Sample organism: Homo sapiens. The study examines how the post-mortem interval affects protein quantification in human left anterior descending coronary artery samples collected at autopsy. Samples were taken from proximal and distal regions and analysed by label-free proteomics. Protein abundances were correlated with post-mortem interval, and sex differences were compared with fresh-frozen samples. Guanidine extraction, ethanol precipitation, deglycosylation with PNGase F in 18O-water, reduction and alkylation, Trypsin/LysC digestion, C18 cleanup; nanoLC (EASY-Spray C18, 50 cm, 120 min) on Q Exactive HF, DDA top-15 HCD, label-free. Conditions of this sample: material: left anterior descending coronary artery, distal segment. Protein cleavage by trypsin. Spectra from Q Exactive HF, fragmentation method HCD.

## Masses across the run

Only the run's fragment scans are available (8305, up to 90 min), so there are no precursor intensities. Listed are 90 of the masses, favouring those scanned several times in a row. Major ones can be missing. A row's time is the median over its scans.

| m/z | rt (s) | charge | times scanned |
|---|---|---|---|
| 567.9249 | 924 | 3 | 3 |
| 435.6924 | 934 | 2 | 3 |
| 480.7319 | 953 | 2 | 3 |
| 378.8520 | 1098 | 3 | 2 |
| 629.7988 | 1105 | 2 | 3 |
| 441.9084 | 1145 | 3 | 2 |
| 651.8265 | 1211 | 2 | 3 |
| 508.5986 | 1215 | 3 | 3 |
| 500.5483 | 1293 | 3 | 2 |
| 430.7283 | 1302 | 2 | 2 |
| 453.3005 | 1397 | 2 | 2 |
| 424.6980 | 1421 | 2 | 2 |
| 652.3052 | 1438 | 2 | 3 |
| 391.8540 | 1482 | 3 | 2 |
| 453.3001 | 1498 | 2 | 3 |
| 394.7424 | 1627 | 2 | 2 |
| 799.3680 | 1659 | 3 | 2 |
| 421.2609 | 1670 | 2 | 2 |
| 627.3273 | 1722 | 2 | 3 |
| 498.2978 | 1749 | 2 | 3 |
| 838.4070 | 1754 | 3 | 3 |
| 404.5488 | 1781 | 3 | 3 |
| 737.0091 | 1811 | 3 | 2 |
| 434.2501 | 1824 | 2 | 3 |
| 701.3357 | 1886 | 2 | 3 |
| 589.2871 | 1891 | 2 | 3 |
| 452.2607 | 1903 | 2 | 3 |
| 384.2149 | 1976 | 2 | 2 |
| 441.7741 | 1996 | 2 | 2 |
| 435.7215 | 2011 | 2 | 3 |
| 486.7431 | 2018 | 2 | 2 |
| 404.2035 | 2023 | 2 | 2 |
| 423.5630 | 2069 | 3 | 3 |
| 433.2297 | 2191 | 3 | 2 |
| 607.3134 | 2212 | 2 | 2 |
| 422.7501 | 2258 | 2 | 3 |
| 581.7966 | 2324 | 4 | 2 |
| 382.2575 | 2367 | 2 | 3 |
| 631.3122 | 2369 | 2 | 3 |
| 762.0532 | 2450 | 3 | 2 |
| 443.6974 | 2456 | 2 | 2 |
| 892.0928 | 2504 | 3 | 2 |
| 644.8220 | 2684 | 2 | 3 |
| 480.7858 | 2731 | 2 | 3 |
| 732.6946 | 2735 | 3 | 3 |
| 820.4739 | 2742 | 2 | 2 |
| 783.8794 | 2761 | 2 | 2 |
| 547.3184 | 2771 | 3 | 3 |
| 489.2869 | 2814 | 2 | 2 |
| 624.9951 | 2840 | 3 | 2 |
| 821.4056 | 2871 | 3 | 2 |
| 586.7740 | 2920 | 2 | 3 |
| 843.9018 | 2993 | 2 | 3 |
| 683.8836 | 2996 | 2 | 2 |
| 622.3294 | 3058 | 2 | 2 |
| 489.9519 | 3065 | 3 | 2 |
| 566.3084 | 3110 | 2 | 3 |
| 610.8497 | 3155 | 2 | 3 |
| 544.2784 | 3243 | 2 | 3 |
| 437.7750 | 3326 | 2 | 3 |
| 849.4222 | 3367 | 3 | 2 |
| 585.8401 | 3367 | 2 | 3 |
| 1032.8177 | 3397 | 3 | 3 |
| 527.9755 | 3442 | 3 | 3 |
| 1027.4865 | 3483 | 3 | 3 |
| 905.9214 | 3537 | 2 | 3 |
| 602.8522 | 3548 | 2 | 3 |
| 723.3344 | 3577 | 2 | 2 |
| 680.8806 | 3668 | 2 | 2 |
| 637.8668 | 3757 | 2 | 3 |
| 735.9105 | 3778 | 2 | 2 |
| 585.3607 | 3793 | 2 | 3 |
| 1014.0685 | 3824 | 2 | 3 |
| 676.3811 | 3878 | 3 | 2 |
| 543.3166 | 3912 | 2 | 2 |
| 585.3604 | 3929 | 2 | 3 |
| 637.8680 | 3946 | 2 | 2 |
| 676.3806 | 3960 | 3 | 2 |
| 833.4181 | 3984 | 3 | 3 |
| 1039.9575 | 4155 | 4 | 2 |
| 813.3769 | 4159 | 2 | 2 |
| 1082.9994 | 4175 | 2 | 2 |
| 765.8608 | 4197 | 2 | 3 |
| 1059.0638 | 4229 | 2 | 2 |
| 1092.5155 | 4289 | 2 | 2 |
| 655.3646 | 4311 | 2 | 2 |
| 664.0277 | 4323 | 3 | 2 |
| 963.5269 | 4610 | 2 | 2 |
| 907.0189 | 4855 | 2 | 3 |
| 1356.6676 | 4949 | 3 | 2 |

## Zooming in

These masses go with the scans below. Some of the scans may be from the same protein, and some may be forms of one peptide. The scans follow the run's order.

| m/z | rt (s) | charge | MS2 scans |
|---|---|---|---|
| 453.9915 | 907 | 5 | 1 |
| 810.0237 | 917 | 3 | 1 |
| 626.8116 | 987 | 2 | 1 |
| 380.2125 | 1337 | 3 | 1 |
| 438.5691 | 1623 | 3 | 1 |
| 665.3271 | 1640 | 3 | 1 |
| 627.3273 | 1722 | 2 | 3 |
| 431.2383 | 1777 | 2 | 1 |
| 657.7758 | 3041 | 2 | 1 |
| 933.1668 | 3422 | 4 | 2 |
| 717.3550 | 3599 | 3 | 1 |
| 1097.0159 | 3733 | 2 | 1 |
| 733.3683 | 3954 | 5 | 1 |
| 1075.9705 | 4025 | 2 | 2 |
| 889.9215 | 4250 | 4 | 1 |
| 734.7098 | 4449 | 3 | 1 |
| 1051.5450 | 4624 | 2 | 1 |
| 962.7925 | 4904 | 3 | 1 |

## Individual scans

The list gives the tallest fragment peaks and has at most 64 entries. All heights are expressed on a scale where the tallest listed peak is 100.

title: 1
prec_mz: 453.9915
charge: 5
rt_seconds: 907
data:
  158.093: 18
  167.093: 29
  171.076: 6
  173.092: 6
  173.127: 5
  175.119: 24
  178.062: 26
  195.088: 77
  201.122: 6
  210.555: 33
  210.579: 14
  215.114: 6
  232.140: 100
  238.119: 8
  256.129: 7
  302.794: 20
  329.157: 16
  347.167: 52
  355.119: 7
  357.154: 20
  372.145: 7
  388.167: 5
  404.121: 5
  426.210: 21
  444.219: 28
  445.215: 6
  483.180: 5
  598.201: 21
Ranking:
1. GHC[+57.0215]QDINEC[+57.0215]RHPGTC[+57.0215]PDGR | 90%
Protein: Latent-transforming growth factor beta-binding protein 2 (LTBP2, Q14767)
Marked peaks: {"y1": 175.119, "y2": 232.140, "y3": 347.167, "y4": 444.219, "b2": 195.088, "b3": 355.119, "b3^2": 178.062, "b4": 483.180, "b5": 598.201, "y1-17": 158.093, "y2-17": 215.114, "y3-18": 329.157, "y4-18": 426.210, "a2": 167.093, "internal PGT-18": 238.119, "internal PGT": 256.129, "internal C[+57.0215]QD": 404.121}

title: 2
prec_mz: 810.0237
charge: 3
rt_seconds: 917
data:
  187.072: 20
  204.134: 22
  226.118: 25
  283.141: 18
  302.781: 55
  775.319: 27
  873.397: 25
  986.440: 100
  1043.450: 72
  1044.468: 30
Ranking: unidentified

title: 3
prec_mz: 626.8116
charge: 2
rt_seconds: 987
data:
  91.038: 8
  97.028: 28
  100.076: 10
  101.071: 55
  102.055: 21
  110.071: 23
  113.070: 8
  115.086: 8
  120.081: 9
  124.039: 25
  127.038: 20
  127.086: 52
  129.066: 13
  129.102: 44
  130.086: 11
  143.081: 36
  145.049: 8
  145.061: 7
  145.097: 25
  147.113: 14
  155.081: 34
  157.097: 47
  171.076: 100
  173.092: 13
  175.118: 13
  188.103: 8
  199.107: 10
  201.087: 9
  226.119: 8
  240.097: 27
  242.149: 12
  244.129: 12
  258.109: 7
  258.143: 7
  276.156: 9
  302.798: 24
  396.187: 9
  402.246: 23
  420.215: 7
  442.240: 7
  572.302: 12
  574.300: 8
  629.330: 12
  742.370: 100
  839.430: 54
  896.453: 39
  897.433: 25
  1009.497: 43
Ranking:
1. VGSP[+15.9949]GPP[+15.9949]GPQAEK | 90%
Protein: Collagen alpha-1(XVI) chain (COL16A1, Q07092)
Marked peaks: {"y1": 147.113, "y2": 276.156, "y5": 572.302, "y6": 629.330, "y7": 742.370, "y8": 839.430, "y8^2": 420.215, "y9": 896.453, "y10": 1009.497, "b2": 157.097, "b3": 244.129, "y1-17": 130.086, "y2-18": 258.143, "b3-18": 226.119, "b5-18": 396.187, "a2": 129.102, "internal GSP[+15.9949]-18": 240.097, "internal GSP[+15.9949]": 258.109, "Imm-Q": 101.071, "Imm-E": 102.055}

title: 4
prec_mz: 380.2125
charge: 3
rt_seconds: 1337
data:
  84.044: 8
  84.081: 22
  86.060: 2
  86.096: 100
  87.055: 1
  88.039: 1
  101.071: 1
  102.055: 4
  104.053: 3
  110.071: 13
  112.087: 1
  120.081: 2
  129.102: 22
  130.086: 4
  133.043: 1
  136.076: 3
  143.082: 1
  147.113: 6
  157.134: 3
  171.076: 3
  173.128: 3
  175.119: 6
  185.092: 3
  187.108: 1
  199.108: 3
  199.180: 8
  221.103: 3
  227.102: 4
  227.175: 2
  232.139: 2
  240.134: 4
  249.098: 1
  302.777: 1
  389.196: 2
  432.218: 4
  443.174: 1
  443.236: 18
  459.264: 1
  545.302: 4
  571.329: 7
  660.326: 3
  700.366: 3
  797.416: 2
Ranking:
1. LLDPEKPGNR | 99%
Protein: Extracellular sulfatase Sulf-1 (SULF1, Q8IWU6)
Marked peaks: {"y1": 175.119, "y4": 443.236, "y5": 571.329, "y6": 700.366, "y7": 797.416, "b2": 227.175, "a2": 199.180, "internal PE-28": 199.108, "internal PE": 227.102, "Imm-E-18": 84.044, "Imm-K-17": 84.081, "Imm-L/I": 86.096, "Imm-N": 87.055, "Imm-D": 88.039, "Imm-E": 102.055, "Imm-R-17": 112.087}

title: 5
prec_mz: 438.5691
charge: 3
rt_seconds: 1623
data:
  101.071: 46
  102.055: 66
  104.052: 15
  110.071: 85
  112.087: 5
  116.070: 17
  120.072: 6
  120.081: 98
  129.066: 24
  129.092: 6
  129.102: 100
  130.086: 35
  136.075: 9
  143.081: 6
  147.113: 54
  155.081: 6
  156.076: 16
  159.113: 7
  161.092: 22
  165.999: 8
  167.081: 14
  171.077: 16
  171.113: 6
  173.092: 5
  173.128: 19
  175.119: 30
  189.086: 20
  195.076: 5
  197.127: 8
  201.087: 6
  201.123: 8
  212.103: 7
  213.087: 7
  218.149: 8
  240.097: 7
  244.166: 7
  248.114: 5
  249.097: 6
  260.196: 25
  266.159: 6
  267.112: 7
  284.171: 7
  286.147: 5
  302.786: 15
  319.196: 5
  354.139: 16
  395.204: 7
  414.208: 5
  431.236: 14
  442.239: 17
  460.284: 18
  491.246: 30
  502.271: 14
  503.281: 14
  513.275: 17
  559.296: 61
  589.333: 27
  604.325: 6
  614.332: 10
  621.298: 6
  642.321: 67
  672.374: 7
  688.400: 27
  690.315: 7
Ranking:
1. GRLDAELGAQQR | 99%
Protein: Synemin (SYNM, O15061)
Marked peaks: {"y1": 175.119, "y3": 431.236, "y4": 502.271, "y5": 559.296, "y6": 672.374, "b4": 442.239, "b5": 513.275, "b6": 642.321, "y2-17": 286.147, "y3-17": 414.208, "Imm-Q": 101.071, "Imm-E": 102.055, "Imm-R-17": 112.087}

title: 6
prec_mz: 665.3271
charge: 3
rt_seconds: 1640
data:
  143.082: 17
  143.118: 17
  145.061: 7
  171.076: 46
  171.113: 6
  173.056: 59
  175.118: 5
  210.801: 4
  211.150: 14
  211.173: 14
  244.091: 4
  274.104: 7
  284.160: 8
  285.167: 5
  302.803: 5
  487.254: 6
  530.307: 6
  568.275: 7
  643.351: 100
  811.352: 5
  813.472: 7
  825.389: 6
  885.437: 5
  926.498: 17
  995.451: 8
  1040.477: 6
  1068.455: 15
Ranking:
1. DGAP[+15.9949]GRP[+15.9949]GAP[+15.9949]GSP[+15.9949]GLP[+15.9949]GQIGR | 35%
Protein: Collagen alpha-1(XVI) chain (COL16A1, Q07092), if the peptide is right
Marked peaks: {"y1": 175.118, "y5": 530.307, "y6": 643.351, "y8": 813.472, "y9": 926.498, "b2": 173.056, "b3": 244.091, "b12": 1068.455, "b18^2": 825.389, "a2": 145.061, "a12": 1040.477, "internal P[+15.9949]G-28": 143.082, "internal GL-28": 143.118, "internal P[+15.9949]G": 171.076, "internal GL": 171.113, "internal P[+15.9949]GL": 284.160}

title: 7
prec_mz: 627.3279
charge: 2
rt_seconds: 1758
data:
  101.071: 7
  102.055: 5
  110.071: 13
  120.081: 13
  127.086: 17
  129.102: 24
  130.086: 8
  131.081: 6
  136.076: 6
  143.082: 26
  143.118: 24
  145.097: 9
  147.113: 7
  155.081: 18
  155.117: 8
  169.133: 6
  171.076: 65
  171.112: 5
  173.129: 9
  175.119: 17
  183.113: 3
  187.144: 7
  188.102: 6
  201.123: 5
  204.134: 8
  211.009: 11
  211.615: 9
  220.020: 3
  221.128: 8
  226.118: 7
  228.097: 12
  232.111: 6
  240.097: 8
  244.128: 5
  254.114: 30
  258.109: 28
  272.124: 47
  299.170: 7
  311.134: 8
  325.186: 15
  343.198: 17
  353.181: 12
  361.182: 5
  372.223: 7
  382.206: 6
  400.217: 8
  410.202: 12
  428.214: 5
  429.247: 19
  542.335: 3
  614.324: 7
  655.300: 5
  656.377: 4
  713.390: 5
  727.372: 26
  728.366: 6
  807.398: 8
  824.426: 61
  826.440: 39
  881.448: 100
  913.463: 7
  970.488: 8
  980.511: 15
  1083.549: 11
Ranking:
1. KPFKC[+57.0215]TKC[+57.0215]GK | 55%
Protein: Zinc finger protein 85 (ZNF85, Q03923), if the peptide is right
Marked peaks: {"y1": 147.113, "y2": 204.134, "y7": 881.448, "y1-18": 129.102, "y1-17": 130.086, "Imm-F": 120.081}

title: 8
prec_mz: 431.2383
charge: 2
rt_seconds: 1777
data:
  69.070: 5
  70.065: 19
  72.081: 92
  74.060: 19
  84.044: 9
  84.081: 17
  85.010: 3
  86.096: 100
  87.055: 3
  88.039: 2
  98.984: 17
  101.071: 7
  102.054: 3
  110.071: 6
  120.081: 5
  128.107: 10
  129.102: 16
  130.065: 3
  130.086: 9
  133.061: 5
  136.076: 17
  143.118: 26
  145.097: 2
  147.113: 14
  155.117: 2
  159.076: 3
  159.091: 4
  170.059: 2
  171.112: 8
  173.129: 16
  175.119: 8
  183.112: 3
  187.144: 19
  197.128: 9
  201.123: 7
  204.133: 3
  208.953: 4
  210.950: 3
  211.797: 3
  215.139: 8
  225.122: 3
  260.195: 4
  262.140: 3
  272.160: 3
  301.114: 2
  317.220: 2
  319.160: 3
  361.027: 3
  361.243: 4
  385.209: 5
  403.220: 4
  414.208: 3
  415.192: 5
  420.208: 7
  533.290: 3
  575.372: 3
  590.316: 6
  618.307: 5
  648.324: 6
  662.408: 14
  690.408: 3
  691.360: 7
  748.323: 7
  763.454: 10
Ranking:
1. GLTGLTGDK | 99%
Protein: Collagen alpha-1(XVI) chain (COL16A1, Q07092)
Marked peaks: {"y1": 147.113, "y2": 262.140, "y3": 319.160, "y4": 420.208, "y5": 533.290, "y6": 590.316, "y7": 691.360, "b2": 171.112, "b3": 272.160, "y1-18": 129.102, "y1-17": 130.086, "a2": 143.118, "Imm-T": 74.060, "Imm-K-17": 84.081, "Imm-L/I": 86.096, "Imm-D": 88.039}

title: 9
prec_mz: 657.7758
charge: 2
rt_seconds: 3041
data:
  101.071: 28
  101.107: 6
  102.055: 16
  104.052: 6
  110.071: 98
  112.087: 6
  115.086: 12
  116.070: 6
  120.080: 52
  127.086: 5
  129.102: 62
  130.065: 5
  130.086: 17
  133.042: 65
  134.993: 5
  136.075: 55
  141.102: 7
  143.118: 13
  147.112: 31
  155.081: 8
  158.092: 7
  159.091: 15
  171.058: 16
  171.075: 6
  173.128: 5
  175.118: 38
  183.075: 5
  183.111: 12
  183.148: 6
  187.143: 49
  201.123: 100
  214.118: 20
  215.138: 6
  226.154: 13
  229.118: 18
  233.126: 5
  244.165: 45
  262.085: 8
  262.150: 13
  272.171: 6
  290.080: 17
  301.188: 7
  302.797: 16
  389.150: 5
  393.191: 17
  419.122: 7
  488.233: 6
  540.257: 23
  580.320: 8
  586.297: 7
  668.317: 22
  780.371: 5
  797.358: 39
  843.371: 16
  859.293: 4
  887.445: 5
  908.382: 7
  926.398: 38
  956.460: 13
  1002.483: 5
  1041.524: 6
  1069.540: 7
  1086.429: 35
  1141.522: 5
Ranking:
1. DLC[+57.0215]EEQFMSR | 99%
Protein: Four and a half LIM domains protein 5 (FHL5, Q5TD97)
Marked peaks: {"y1": 175.118, "y2": 262.150, "y3": 393.191, "y4": 540.257, "y5": 668.317, "y6": 797.358, "y7": 926.398, "y8": 1086.429, "b2": 229.118, "b3": 389.150, "y1-17": 158.092, "y7-18": 908.382, "a2": 201.123, "internal C[+57.0215]EE": 419.122, "Imm-Q": 101.071, "Imm-E": 102.055, "Imm-M": 104.052, "Imm-R-17": 112.087, "Imm-F": 120.080, "Imm-C(cam)": 133.042}

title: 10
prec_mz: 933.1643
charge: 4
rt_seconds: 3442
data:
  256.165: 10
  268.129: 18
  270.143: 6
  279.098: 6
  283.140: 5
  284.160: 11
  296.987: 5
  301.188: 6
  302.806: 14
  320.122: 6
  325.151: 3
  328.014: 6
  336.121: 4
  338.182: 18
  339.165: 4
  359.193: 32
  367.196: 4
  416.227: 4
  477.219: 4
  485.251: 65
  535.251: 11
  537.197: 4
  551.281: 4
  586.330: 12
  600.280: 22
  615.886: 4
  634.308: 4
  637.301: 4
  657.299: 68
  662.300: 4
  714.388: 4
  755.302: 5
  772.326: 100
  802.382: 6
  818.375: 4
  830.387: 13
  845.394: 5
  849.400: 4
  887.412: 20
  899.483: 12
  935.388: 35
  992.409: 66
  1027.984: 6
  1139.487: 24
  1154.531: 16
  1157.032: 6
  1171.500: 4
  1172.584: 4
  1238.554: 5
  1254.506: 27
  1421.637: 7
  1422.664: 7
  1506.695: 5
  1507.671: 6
Ranking:
1. GPQGHQGPAGPP[+15.9949]GP[+15.9949]PGP[+15.9949]P[+15.9949]GPPGVSGGGYDFGYDGDFYR | 10%
2. GPQGHQGPAGP[+15.9949]PGPP[+15.9949]GP[+15.9949]P[+15.9949]GPPGVSGGGYDFGYDGDFYR | 10%
3. GPQGHQGPAGP[+15.9949]PGP[+15.9949]PGPP[+15.9949]GPP[+15.9949]GVSGGGYDFGYDGDFYR | 10%
Protein: Collagen alpha-2(I) chain (COL1A2, P08123), if the peptide is right
Marked peaks (first sequence): {"y2": 338.182, "y3": 485.251, "y4": 600.280, "y5": 657.299, "y6": 772.326, "y7": 935.388, "y8": 992.409, "y9": 1139.487, "y10": 1254.506, "b3": 283.140, "b5": 477.219, "b7": 662.300, "b9": 830.387, "b10": 887.412, "b13": 1154.531, "b23^2": 1027.984, "b27^2": 1157.032, "b28^2": 1238.554, "y6-17": 755.302, "a7": 634.308, "internal GPP[+15.9949]": 268.129, "internal YD": 279.098, "internal DFG": 320.122, "internal GPP[+15.9949]G": 325.151, "internal GYD": 336.121, "internal AGPP[+15.9949]": 339.165, "internal PP[+15.9949]GP[+15.9949]PG": 535.251}

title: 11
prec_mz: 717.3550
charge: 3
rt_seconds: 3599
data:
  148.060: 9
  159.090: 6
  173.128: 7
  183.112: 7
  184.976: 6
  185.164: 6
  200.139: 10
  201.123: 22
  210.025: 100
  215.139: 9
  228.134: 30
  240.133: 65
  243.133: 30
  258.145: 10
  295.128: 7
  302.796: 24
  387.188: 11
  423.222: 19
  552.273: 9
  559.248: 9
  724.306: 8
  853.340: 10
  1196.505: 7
Ranking:
1. GSLEVLNLKDVEEGDEKFE | 99%
Protein: Ribosome maturation protein SBDS (SBDS, Q9Y3A5)
Marked peaks: {"y1": 148.060, "y2": 295.128, "y3": 423.222, "y4": 552.273, "y6": 724.306, "y7": 853.340, "y10": 1196.505, "b3": 258.145, "b4": 387.188, "b3-18": 240.133}

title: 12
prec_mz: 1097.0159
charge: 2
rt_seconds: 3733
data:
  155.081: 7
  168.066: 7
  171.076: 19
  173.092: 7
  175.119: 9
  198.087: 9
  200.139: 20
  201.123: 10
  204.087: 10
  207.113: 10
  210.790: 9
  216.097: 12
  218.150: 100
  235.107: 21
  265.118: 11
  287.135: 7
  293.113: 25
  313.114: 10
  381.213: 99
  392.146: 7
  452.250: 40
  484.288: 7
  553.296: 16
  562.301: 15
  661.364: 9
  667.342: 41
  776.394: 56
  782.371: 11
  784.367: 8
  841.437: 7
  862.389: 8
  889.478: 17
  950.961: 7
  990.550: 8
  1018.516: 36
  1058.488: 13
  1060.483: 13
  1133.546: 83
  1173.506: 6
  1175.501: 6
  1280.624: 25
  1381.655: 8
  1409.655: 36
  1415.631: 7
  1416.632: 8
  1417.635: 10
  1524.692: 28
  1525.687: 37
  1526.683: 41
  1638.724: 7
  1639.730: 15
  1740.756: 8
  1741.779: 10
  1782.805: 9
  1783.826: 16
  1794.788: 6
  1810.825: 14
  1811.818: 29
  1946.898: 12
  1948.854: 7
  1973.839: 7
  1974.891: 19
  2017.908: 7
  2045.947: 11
Ranking:
1. YELRVDLEDFEN[+0.9840]NTAYAK via the M+2 peak | 90%
Protein: Microfibril-associated glycoprotein 4 (MFAP4, P55083)
Marked peaks: {"y2": 218.150, "y3": 381.213, "y4": 452.250, "y5": 553.296, "y6": 667.342, "y7": 782.371, "y9": 1058.488, "y10": 1173.506, "y12": 1415.631, "b2": 293.113, "b4": 562.301, "b5": 661.364, "b6": 776.394, "b7": 889.478, "b8": 1018.516, "b9": 1133.546, "b10": 1280.624, "b11": 1409.655, "b12": 1524.692, "b13": 1638.724, "b15": 1810.825, "y2-18": 200.139, "y2-17": 201.123, "a2": 265.118, "a11": 1381.655, "internal TA-18": 155.081, "internal TA": 173.092, "internal NT-18": 198.087, "internal AY-28": 207.113, "internal NT": 216.097, "internal AY": 235.107, "internal NTA": 287.135, "internal EDF": 392.146, "internal LRVD": 484.288, "y12 isotope": 1416.632, "y12 2nd isotope": 1417.635, "b12 isotope": 1525.687, "b12 2nd isotope": 1526.683, "b13 isotope": 1639.730, "b15 isotope": 1811.818}

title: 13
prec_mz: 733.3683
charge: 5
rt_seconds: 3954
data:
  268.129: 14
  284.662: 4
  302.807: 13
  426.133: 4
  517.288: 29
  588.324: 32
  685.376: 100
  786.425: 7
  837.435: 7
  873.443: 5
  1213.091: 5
Ranking:
1. LDSPTFHLTLHYPTEHVQFWVGSPSTPAGWVR | 60%
Protein: Basal cell adhesion molecule (BCAM, P50895), if the peptide is right
Marked peaks: {"y4": 517.288, "y5": 588.324, "y6": 685.376, "y7": 786.425}

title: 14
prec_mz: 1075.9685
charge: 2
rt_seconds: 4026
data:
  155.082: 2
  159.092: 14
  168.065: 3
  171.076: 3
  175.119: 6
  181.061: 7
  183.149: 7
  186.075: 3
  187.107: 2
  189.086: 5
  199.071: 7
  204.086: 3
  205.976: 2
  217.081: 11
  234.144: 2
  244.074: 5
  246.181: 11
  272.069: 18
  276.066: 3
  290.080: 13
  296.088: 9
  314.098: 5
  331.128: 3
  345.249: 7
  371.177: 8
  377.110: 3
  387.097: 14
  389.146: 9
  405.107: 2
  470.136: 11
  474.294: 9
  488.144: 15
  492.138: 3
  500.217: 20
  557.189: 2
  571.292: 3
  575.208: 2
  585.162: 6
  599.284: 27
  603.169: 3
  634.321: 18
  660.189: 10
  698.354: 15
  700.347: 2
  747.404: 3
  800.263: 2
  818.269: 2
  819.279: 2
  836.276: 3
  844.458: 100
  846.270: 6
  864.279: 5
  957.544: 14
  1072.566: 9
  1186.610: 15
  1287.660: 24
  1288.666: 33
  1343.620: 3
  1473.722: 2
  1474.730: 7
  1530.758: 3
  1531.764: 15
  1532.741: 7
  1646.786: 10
Ranking:
1. EC[+57.0215]DTDGWTNDIPIC[+57.0215]EVVK | 99%
Protein: Complement factor H (CFH, P08603)
Marked peaks: {"y2": 246.181, "y3": 345.249, "y4": 474.294, "y5": 634.321, "y6": 747.404, "y7": 844.458, "y8": 957.544, "y9": 1072.566, "y10": 1186.610, "y11": 1287.660, "y12": 1473.722, "y13": 1530.758, "b2": 290.080, "b3": 405.107, "b7": 864.279, "b2-18": 272.069, "b3-18": 387.097, "b4-18": 488.144, "b5-18": 603.169, "b6-18": 660.189, "b7-18": 846.270, "a3": 377.110, "internal DT-28": 189.086, "internal DT-18": 199.071, "internal DT": 217.081, "internal C[+57.0215]D": 276.066, "internal C[+57.0215]EV": 389.146, "internal C[+57.0215]DTD": 492.138, "internal PIC[+57.0215]E": 500.217, "internal PIC[+57.0215]EV": 599.284, "internal PIC[+57.0215]EVV": 698.354, "Imm-W": 159.092, "y11 isotope": 1288.666}

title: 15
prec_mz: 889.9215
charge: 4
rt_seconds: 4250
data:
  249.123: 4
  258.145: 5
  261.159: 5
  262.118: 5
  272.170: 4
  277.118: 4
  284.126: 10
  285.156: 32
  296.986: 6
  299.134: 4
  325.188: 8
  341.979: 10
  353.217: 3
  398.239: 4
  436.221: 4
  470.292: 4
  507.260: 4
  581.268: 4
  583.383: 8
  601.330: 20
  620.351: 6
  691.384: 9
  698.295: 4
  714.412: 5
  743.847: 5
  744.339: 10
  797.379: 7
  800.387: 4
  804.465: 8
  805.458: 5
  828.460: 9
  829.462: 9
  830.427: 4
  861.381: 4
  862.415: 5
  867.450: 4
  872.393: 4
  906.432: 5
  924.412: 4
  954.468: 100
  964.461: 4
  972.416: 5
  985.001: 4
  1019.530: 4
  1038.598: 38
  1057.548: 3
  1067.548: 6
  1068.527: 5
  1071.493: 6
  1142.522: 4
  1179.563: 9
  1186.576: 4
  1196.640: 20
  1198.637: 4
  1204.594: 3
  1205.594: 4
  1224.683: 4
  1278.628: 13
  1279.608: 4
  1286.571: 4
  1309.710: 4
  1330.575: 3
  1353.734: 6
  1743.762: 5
Ranking:
1. GQVLFNNWDSIFSGHGGQFNM[+15.9949]HIPIYSFDGR | 60%
Protein: Collagen alpha-1(XV) chain (COL15A1, P39059), if the peptide is right
Marked peaks: {"y5": 581.268, "y8": 954.468, "y9": 1067.548, "b3": 285.156, "b4": 398.239}

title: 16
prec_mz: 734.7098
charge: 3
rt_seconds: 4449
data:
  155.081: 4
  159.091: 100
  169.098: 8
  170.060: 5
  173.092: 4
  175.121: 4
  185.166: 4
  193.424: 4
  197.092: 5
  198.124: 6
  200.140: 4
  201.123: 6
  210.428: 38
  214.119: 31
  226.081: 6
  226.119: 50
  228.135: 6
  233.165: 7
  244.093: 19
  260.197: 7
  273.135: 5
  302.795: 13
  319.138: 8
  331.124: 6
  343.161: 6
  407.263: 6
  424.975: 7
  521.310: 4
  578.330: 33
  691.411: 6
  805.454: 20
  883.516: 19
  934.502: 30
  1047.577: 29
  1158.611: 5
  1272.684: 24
Ranking:
1. VNESSLNWPQLENIGNFIK | 99%
Protein: Calponin-3 (CNN3, Q15417)
Marked peaks: {"y2": 260.197, "y3": 407.263, "y4": 521.310, "y5": 578.330, "y6": 691.411, "y7": 805.454, "y8": 934.502, "y9": 1047.577, "y11": 1272.684, "b2": 214.119, "b3": 343.161, "y10-17": 1158.611, "b2-17": 197.092, "internal PQ-28": 198.124, "internal LN-28": 200.140, "internal SL": 201.123, "internal NE-18": 226.081, "internal PQ": 226.119, "internal LN": 228.135, "internal NE": 244.093, "internal GNF": 319.138, "internal NES": 331.124, "Imm-W": 159.091}

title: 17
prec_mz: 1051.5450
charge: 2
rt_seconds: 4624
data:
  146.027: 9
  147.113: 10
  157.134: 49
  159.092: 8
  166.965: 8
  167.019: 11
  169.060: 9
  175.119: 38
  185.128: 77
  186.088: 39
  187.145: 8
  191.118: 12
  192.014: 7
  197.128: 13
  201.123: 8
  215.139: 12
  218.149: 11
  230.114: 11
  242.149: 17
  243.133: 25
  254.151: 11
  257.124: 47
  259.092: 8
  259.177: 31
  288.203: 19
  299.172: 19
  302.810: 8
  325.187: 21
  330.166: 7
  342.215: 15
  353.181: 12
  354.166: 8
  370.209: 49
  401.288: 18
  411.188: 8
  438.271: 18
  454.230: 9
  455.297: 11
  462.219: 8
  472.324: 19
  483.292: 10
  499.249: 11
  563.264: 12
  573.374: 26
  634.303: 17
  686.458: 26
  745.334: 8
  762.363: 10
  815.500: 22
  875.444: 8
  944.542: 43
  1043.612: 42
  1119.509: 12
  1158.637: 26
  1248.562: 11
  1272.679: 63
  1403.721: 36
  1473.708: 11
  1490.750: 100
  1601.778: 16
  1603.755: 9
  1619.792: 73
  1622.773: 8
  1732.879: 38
Ranking:
1. LAGQLESMNDVEELTALLR | 99%
Protein: Smoothelin (SMTN, P53814)
Marked peaks: {"y1": 175.119, "y2": 288.203, "y3": 401.288, "y4": 472.324, "y5": 573.374, "y6": 686.458, "y7": 815.500, "y8": 944.542, "y9": 1043.612, "y10": 1158.637, "y11": 1272.679, "y12": 1403.721, "y13": 1490.750, "y14": 1619.792, "y15": 1732.879, "b2": 185.128, "b3": 242.149, "b4": 370.209, "b5": 483.292, "y4-17": 455.297, "y14-18": 1601.778, "b4-17": 353.181, "a2": 157.134, "a4": 342.215, "internal GQ": 186.088, "internal LT-28": 187.145, "internal LT-18": 197.128, "internal LT": 215.139, "internal LE": 243.133, "internal AGQ": 257.124, "internal EE": 259.092, "internal GQL": 299.172, "internal LES": 330.166}
Probable co-eluting peptide: ALETQMEEMKTQLEELEDELQATEDAK, 3+, precursor 1051.49. Ions: y1 147.113, y2 218.149, y4 462.219, y5 563.264, y6 634.303, y7 762.363, y8 875.444, y11 1248.562

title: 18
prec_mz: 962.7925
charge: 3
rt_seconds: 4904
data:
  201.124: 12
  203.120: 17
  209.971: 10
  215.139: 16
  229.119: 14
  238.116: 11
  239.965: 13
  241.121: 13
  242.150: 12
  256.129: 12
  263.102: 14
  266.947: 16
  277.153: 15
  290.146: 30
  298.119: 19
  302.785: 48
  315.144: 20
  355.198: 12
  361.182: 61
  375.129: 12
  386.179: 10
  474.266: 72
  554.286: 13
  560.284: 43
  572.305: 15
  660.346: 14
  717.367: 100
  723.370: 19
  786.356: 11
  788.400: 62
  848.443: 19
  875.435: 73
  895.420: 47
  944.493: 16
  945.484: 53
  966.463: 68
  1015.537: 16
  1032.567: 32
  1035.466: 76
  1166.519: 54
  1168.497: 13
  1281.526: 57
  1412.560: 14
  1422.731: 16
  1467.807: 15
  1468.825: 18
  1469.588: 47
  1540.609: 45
Ranking:
1. LATTGQLYLAWQAGMDMC[+57.0215]SAGWLADR | 90%
Protein: Aggrecan core protein (ACAN, P16112)
Marked peaks: {"y2": 290.146, "y3": 361.182, "y4": 474.266, "y5": 660.346, "y6": 717.367, "y7": 788.400, "y8": 875.435, "y9": 1035.466, "y10": 1166.519, "y11": 1281.526, "y12": 1412.560, "y13": 1469.588, "y14": 1540.609, "b6": 572.305, "b8": 848.443, "b10": 1032.567, "b6-18": 554.286, "b9-17": 944.493, "b10-17": 1015.537, "internal QL": 242.150, "internal LY": 277.153, "internal WQ": 315.144, "internal AWQ": 386.179}

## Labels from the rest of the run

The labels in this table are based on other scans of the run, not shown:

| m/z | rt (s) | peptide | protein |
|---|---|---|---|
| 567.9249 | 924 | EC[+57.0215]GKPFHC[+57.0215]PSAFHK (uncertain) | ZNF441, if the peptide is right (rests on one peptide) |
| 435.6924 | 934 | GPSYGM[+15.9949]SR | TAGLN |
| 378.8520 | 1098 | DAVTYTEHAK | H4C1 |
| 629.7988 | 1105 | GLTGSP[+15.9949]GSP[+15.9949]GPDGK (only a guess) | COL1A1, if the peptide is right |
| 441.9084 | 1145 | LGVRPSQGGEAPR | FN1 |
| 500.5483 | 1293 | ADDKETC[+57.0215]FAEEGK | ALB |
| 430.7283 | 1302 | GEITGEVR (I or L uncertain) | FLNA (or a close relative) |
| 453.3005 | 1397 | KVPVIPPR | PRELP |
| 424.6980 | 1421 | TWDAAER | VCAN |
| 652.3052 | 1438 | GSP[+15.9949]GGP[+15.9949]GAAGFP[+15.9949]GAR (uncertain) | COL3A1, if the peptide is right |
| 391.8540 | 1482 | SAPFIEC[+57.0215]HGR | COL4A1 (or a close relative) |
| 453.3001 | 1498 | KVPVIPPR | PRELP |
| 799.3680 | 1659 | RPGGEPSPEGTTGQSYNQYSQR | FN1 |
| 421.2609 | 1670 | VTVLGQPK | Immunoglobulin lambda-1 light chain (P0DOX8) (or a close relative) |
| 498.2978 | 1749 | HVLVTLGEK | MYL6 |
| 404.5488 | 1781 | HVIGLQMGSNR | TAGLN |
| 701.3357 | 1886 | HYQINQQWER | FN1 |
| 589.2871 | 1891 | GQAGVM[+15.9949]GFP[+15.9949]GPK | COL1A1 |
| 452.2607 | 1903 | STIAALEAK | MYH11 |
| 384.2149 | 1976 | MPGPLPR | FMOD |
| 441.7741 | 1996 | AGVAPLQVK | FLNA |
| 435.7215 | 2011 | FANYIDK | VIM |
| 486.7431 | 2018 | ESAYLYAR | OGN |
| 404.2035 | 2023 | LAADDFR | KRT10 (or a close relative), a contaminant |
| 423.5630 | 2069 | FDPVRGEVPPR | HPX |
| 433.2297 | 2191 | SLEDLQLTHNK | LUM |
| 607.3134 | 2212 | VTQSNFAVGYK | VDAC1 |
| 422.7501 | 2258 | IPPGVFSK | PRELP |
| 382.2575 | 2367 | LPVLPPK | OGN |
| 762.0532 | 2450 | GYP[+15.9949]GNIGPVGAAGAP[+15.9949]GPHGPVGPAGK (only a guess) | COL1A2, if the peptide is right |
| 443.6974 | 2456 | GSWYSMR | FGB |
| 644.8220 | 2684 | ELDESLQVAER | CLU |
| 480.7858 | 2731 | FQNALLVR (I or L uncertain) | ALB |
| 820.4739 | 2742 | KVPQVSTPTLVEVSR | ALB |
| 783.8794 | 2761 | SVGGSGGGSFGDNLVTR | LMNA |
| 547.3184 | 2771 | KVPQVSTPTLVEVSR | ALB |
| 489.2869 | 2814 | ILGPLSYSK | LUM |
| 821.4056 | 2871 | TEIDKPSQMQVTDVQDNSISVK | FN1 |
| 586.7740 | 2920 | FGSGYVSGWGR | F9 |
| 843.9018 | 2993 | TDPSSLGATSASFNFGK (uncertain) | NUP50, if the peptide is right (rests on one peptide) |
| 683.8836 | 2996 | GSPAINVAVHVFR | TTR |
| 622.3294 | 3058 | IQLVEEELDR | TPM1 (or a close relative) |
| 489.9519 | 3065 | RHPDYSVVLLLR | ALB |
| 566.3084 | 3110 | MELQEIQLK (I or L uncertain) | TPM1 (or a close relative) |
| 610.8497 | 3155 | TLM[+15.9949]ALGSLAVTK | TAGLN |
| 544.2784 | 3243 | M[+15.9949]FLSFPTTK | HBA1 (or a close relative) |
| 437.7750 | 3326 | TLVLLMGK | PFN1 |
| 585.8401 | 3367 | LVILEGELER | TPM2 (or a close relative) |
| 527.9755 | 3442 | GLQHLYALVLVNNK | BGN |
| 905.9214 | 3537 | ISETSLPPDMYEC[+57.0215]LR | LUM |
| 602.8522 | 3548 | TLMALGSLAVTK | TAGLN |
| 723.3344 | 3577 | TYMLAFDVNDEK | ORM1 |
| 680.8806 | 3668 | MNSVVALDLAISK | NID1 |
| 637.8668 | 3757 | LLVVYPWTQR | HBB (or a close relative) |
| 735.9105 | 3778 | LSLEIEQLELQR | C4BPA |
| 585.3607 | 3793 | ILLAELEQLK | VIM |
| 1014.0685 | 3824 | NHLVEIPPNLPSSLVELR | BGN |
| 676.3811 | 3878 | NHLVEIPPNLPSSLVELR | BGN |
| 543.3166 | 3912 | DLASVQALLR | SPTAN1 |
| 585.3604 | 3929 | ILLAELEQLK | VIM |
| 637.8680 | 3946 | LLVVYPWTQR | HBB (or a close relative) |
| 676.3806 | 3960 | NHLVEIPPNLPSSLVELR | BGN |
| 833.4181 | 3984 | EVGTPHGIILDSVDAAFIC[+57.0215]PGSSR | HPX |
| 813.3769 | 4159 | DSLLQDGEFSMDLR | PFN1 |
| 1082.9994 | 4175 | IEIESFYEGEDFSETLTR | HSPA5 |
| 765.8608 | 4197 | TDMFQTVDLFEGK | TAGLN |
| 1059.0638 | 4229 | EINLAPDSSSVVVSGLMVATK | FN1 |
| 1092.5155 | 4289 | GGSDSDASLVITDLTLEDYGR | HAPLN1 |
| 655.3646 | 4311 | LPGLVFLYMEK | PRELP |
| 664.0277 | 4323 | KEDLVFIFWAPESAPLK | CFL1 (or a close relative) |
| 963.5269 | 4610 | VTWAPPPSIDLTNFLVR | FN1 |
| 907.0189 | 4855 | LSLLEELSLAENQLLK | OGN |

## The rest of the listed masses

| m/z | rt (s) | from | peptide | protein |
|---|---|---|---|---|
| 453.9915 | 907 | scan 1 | GHC[+57.0215]QDINEC[+57.0215]RHPGTC[+57.0215]PDGR | LTBP2 |
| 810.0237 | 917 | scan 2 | unknown | - |
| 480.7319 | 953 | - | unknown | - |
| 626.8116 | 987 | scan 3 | VGSP[+15.9949]GPP[+15.9949]GPQAEK | COL16A1 |
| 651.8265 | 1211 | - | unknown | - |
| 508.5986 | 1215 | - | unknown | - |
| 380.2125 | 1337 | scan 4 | LLDPEKPGNR | SULF1 |
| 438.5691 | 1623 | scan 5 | GRLDAELGAQQR | SYNM |
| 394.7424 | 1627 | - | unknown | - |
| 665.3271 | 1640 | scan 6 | DGAP[+15.9949]GRP[+15.9949]GAP[+15.9949]GSP[+15.9949]GLP[+15.9949]GQIGR (only a guess) | COL16A1, if the peptide is right |
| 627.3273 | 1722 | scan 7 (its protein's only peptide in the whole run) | KPFKC[+57.0215]TKC[+57.0215]GK (uncertain) | ZNF85, if the peptide is right (rests on one peptide) |
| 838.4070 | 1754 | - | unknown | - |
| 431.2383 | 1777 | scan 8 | GLTGLTGDK | COL16A1 |
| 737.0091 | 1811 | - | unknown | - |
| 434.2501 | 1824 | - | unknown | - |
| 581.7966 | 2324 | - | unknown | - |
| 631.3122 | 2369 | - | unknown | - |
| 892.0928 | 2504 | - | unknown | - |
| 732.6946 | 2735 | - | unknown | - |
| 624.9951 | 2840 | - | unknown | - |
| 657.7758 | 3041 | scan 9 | DLC[+57.0215]EEQFMSR | FHL5 |
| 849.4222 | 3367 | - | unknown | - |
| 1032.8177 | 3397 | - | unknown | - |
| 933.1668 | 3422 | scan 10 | GPQGHQGPAGPP[+15.9949]GP[+15.9949]PGP[+15.9949]P[+15.9949]GPPGVSGGGYDFGYDGDFYR (only a guess) | COL1A2, if the peptide is right |
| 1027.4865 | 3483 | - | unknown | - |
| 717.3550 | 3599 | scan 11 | GSLEVLNLKDVEEGDEKFE | SBDS |
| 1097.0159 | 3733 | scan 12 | YELRVDLEDFEN[+0.9840]NTAYAK via the M+2 peak | MFAP4 |
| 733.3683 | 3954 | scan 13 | LDSPTFHLTLHYPTEHVQFWVGSPSTPAGWVR (uncertain) | BCAM, if the peptide is right |
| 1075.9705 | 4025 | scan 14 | EC[+57.0215]DTDGWTNDIPIC[+57.0215]EVVK | CFH |
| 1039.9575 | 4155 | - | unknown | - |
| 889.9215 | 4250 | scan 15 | GQVLFNNWDSIFSGHGGQFNM[+15.9949]HIPIYSFDGR (uncertain) | COL15A1, if the peptide is right |
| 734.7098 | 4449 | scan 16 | VNESSLNWPQLENIGNFIK | CNN3 |
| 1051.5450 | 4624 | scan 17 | LAGQLESMNDVEELTALLR | SMTN |
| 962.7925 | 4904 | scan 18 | LATTGQLYLAWQAGMDMC[+57.0215]SAGWLADR | ACAN |
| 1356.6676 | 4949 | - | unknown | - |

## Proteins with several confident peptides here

- Scans 3 and 8: 2 peptides of Collagen alpha-1(XVI) chain (COL16A1, Q07092). These scans cover residues 1072-1080 and 1173-1185 of its 1604 residues. Scan 6 may belong here too.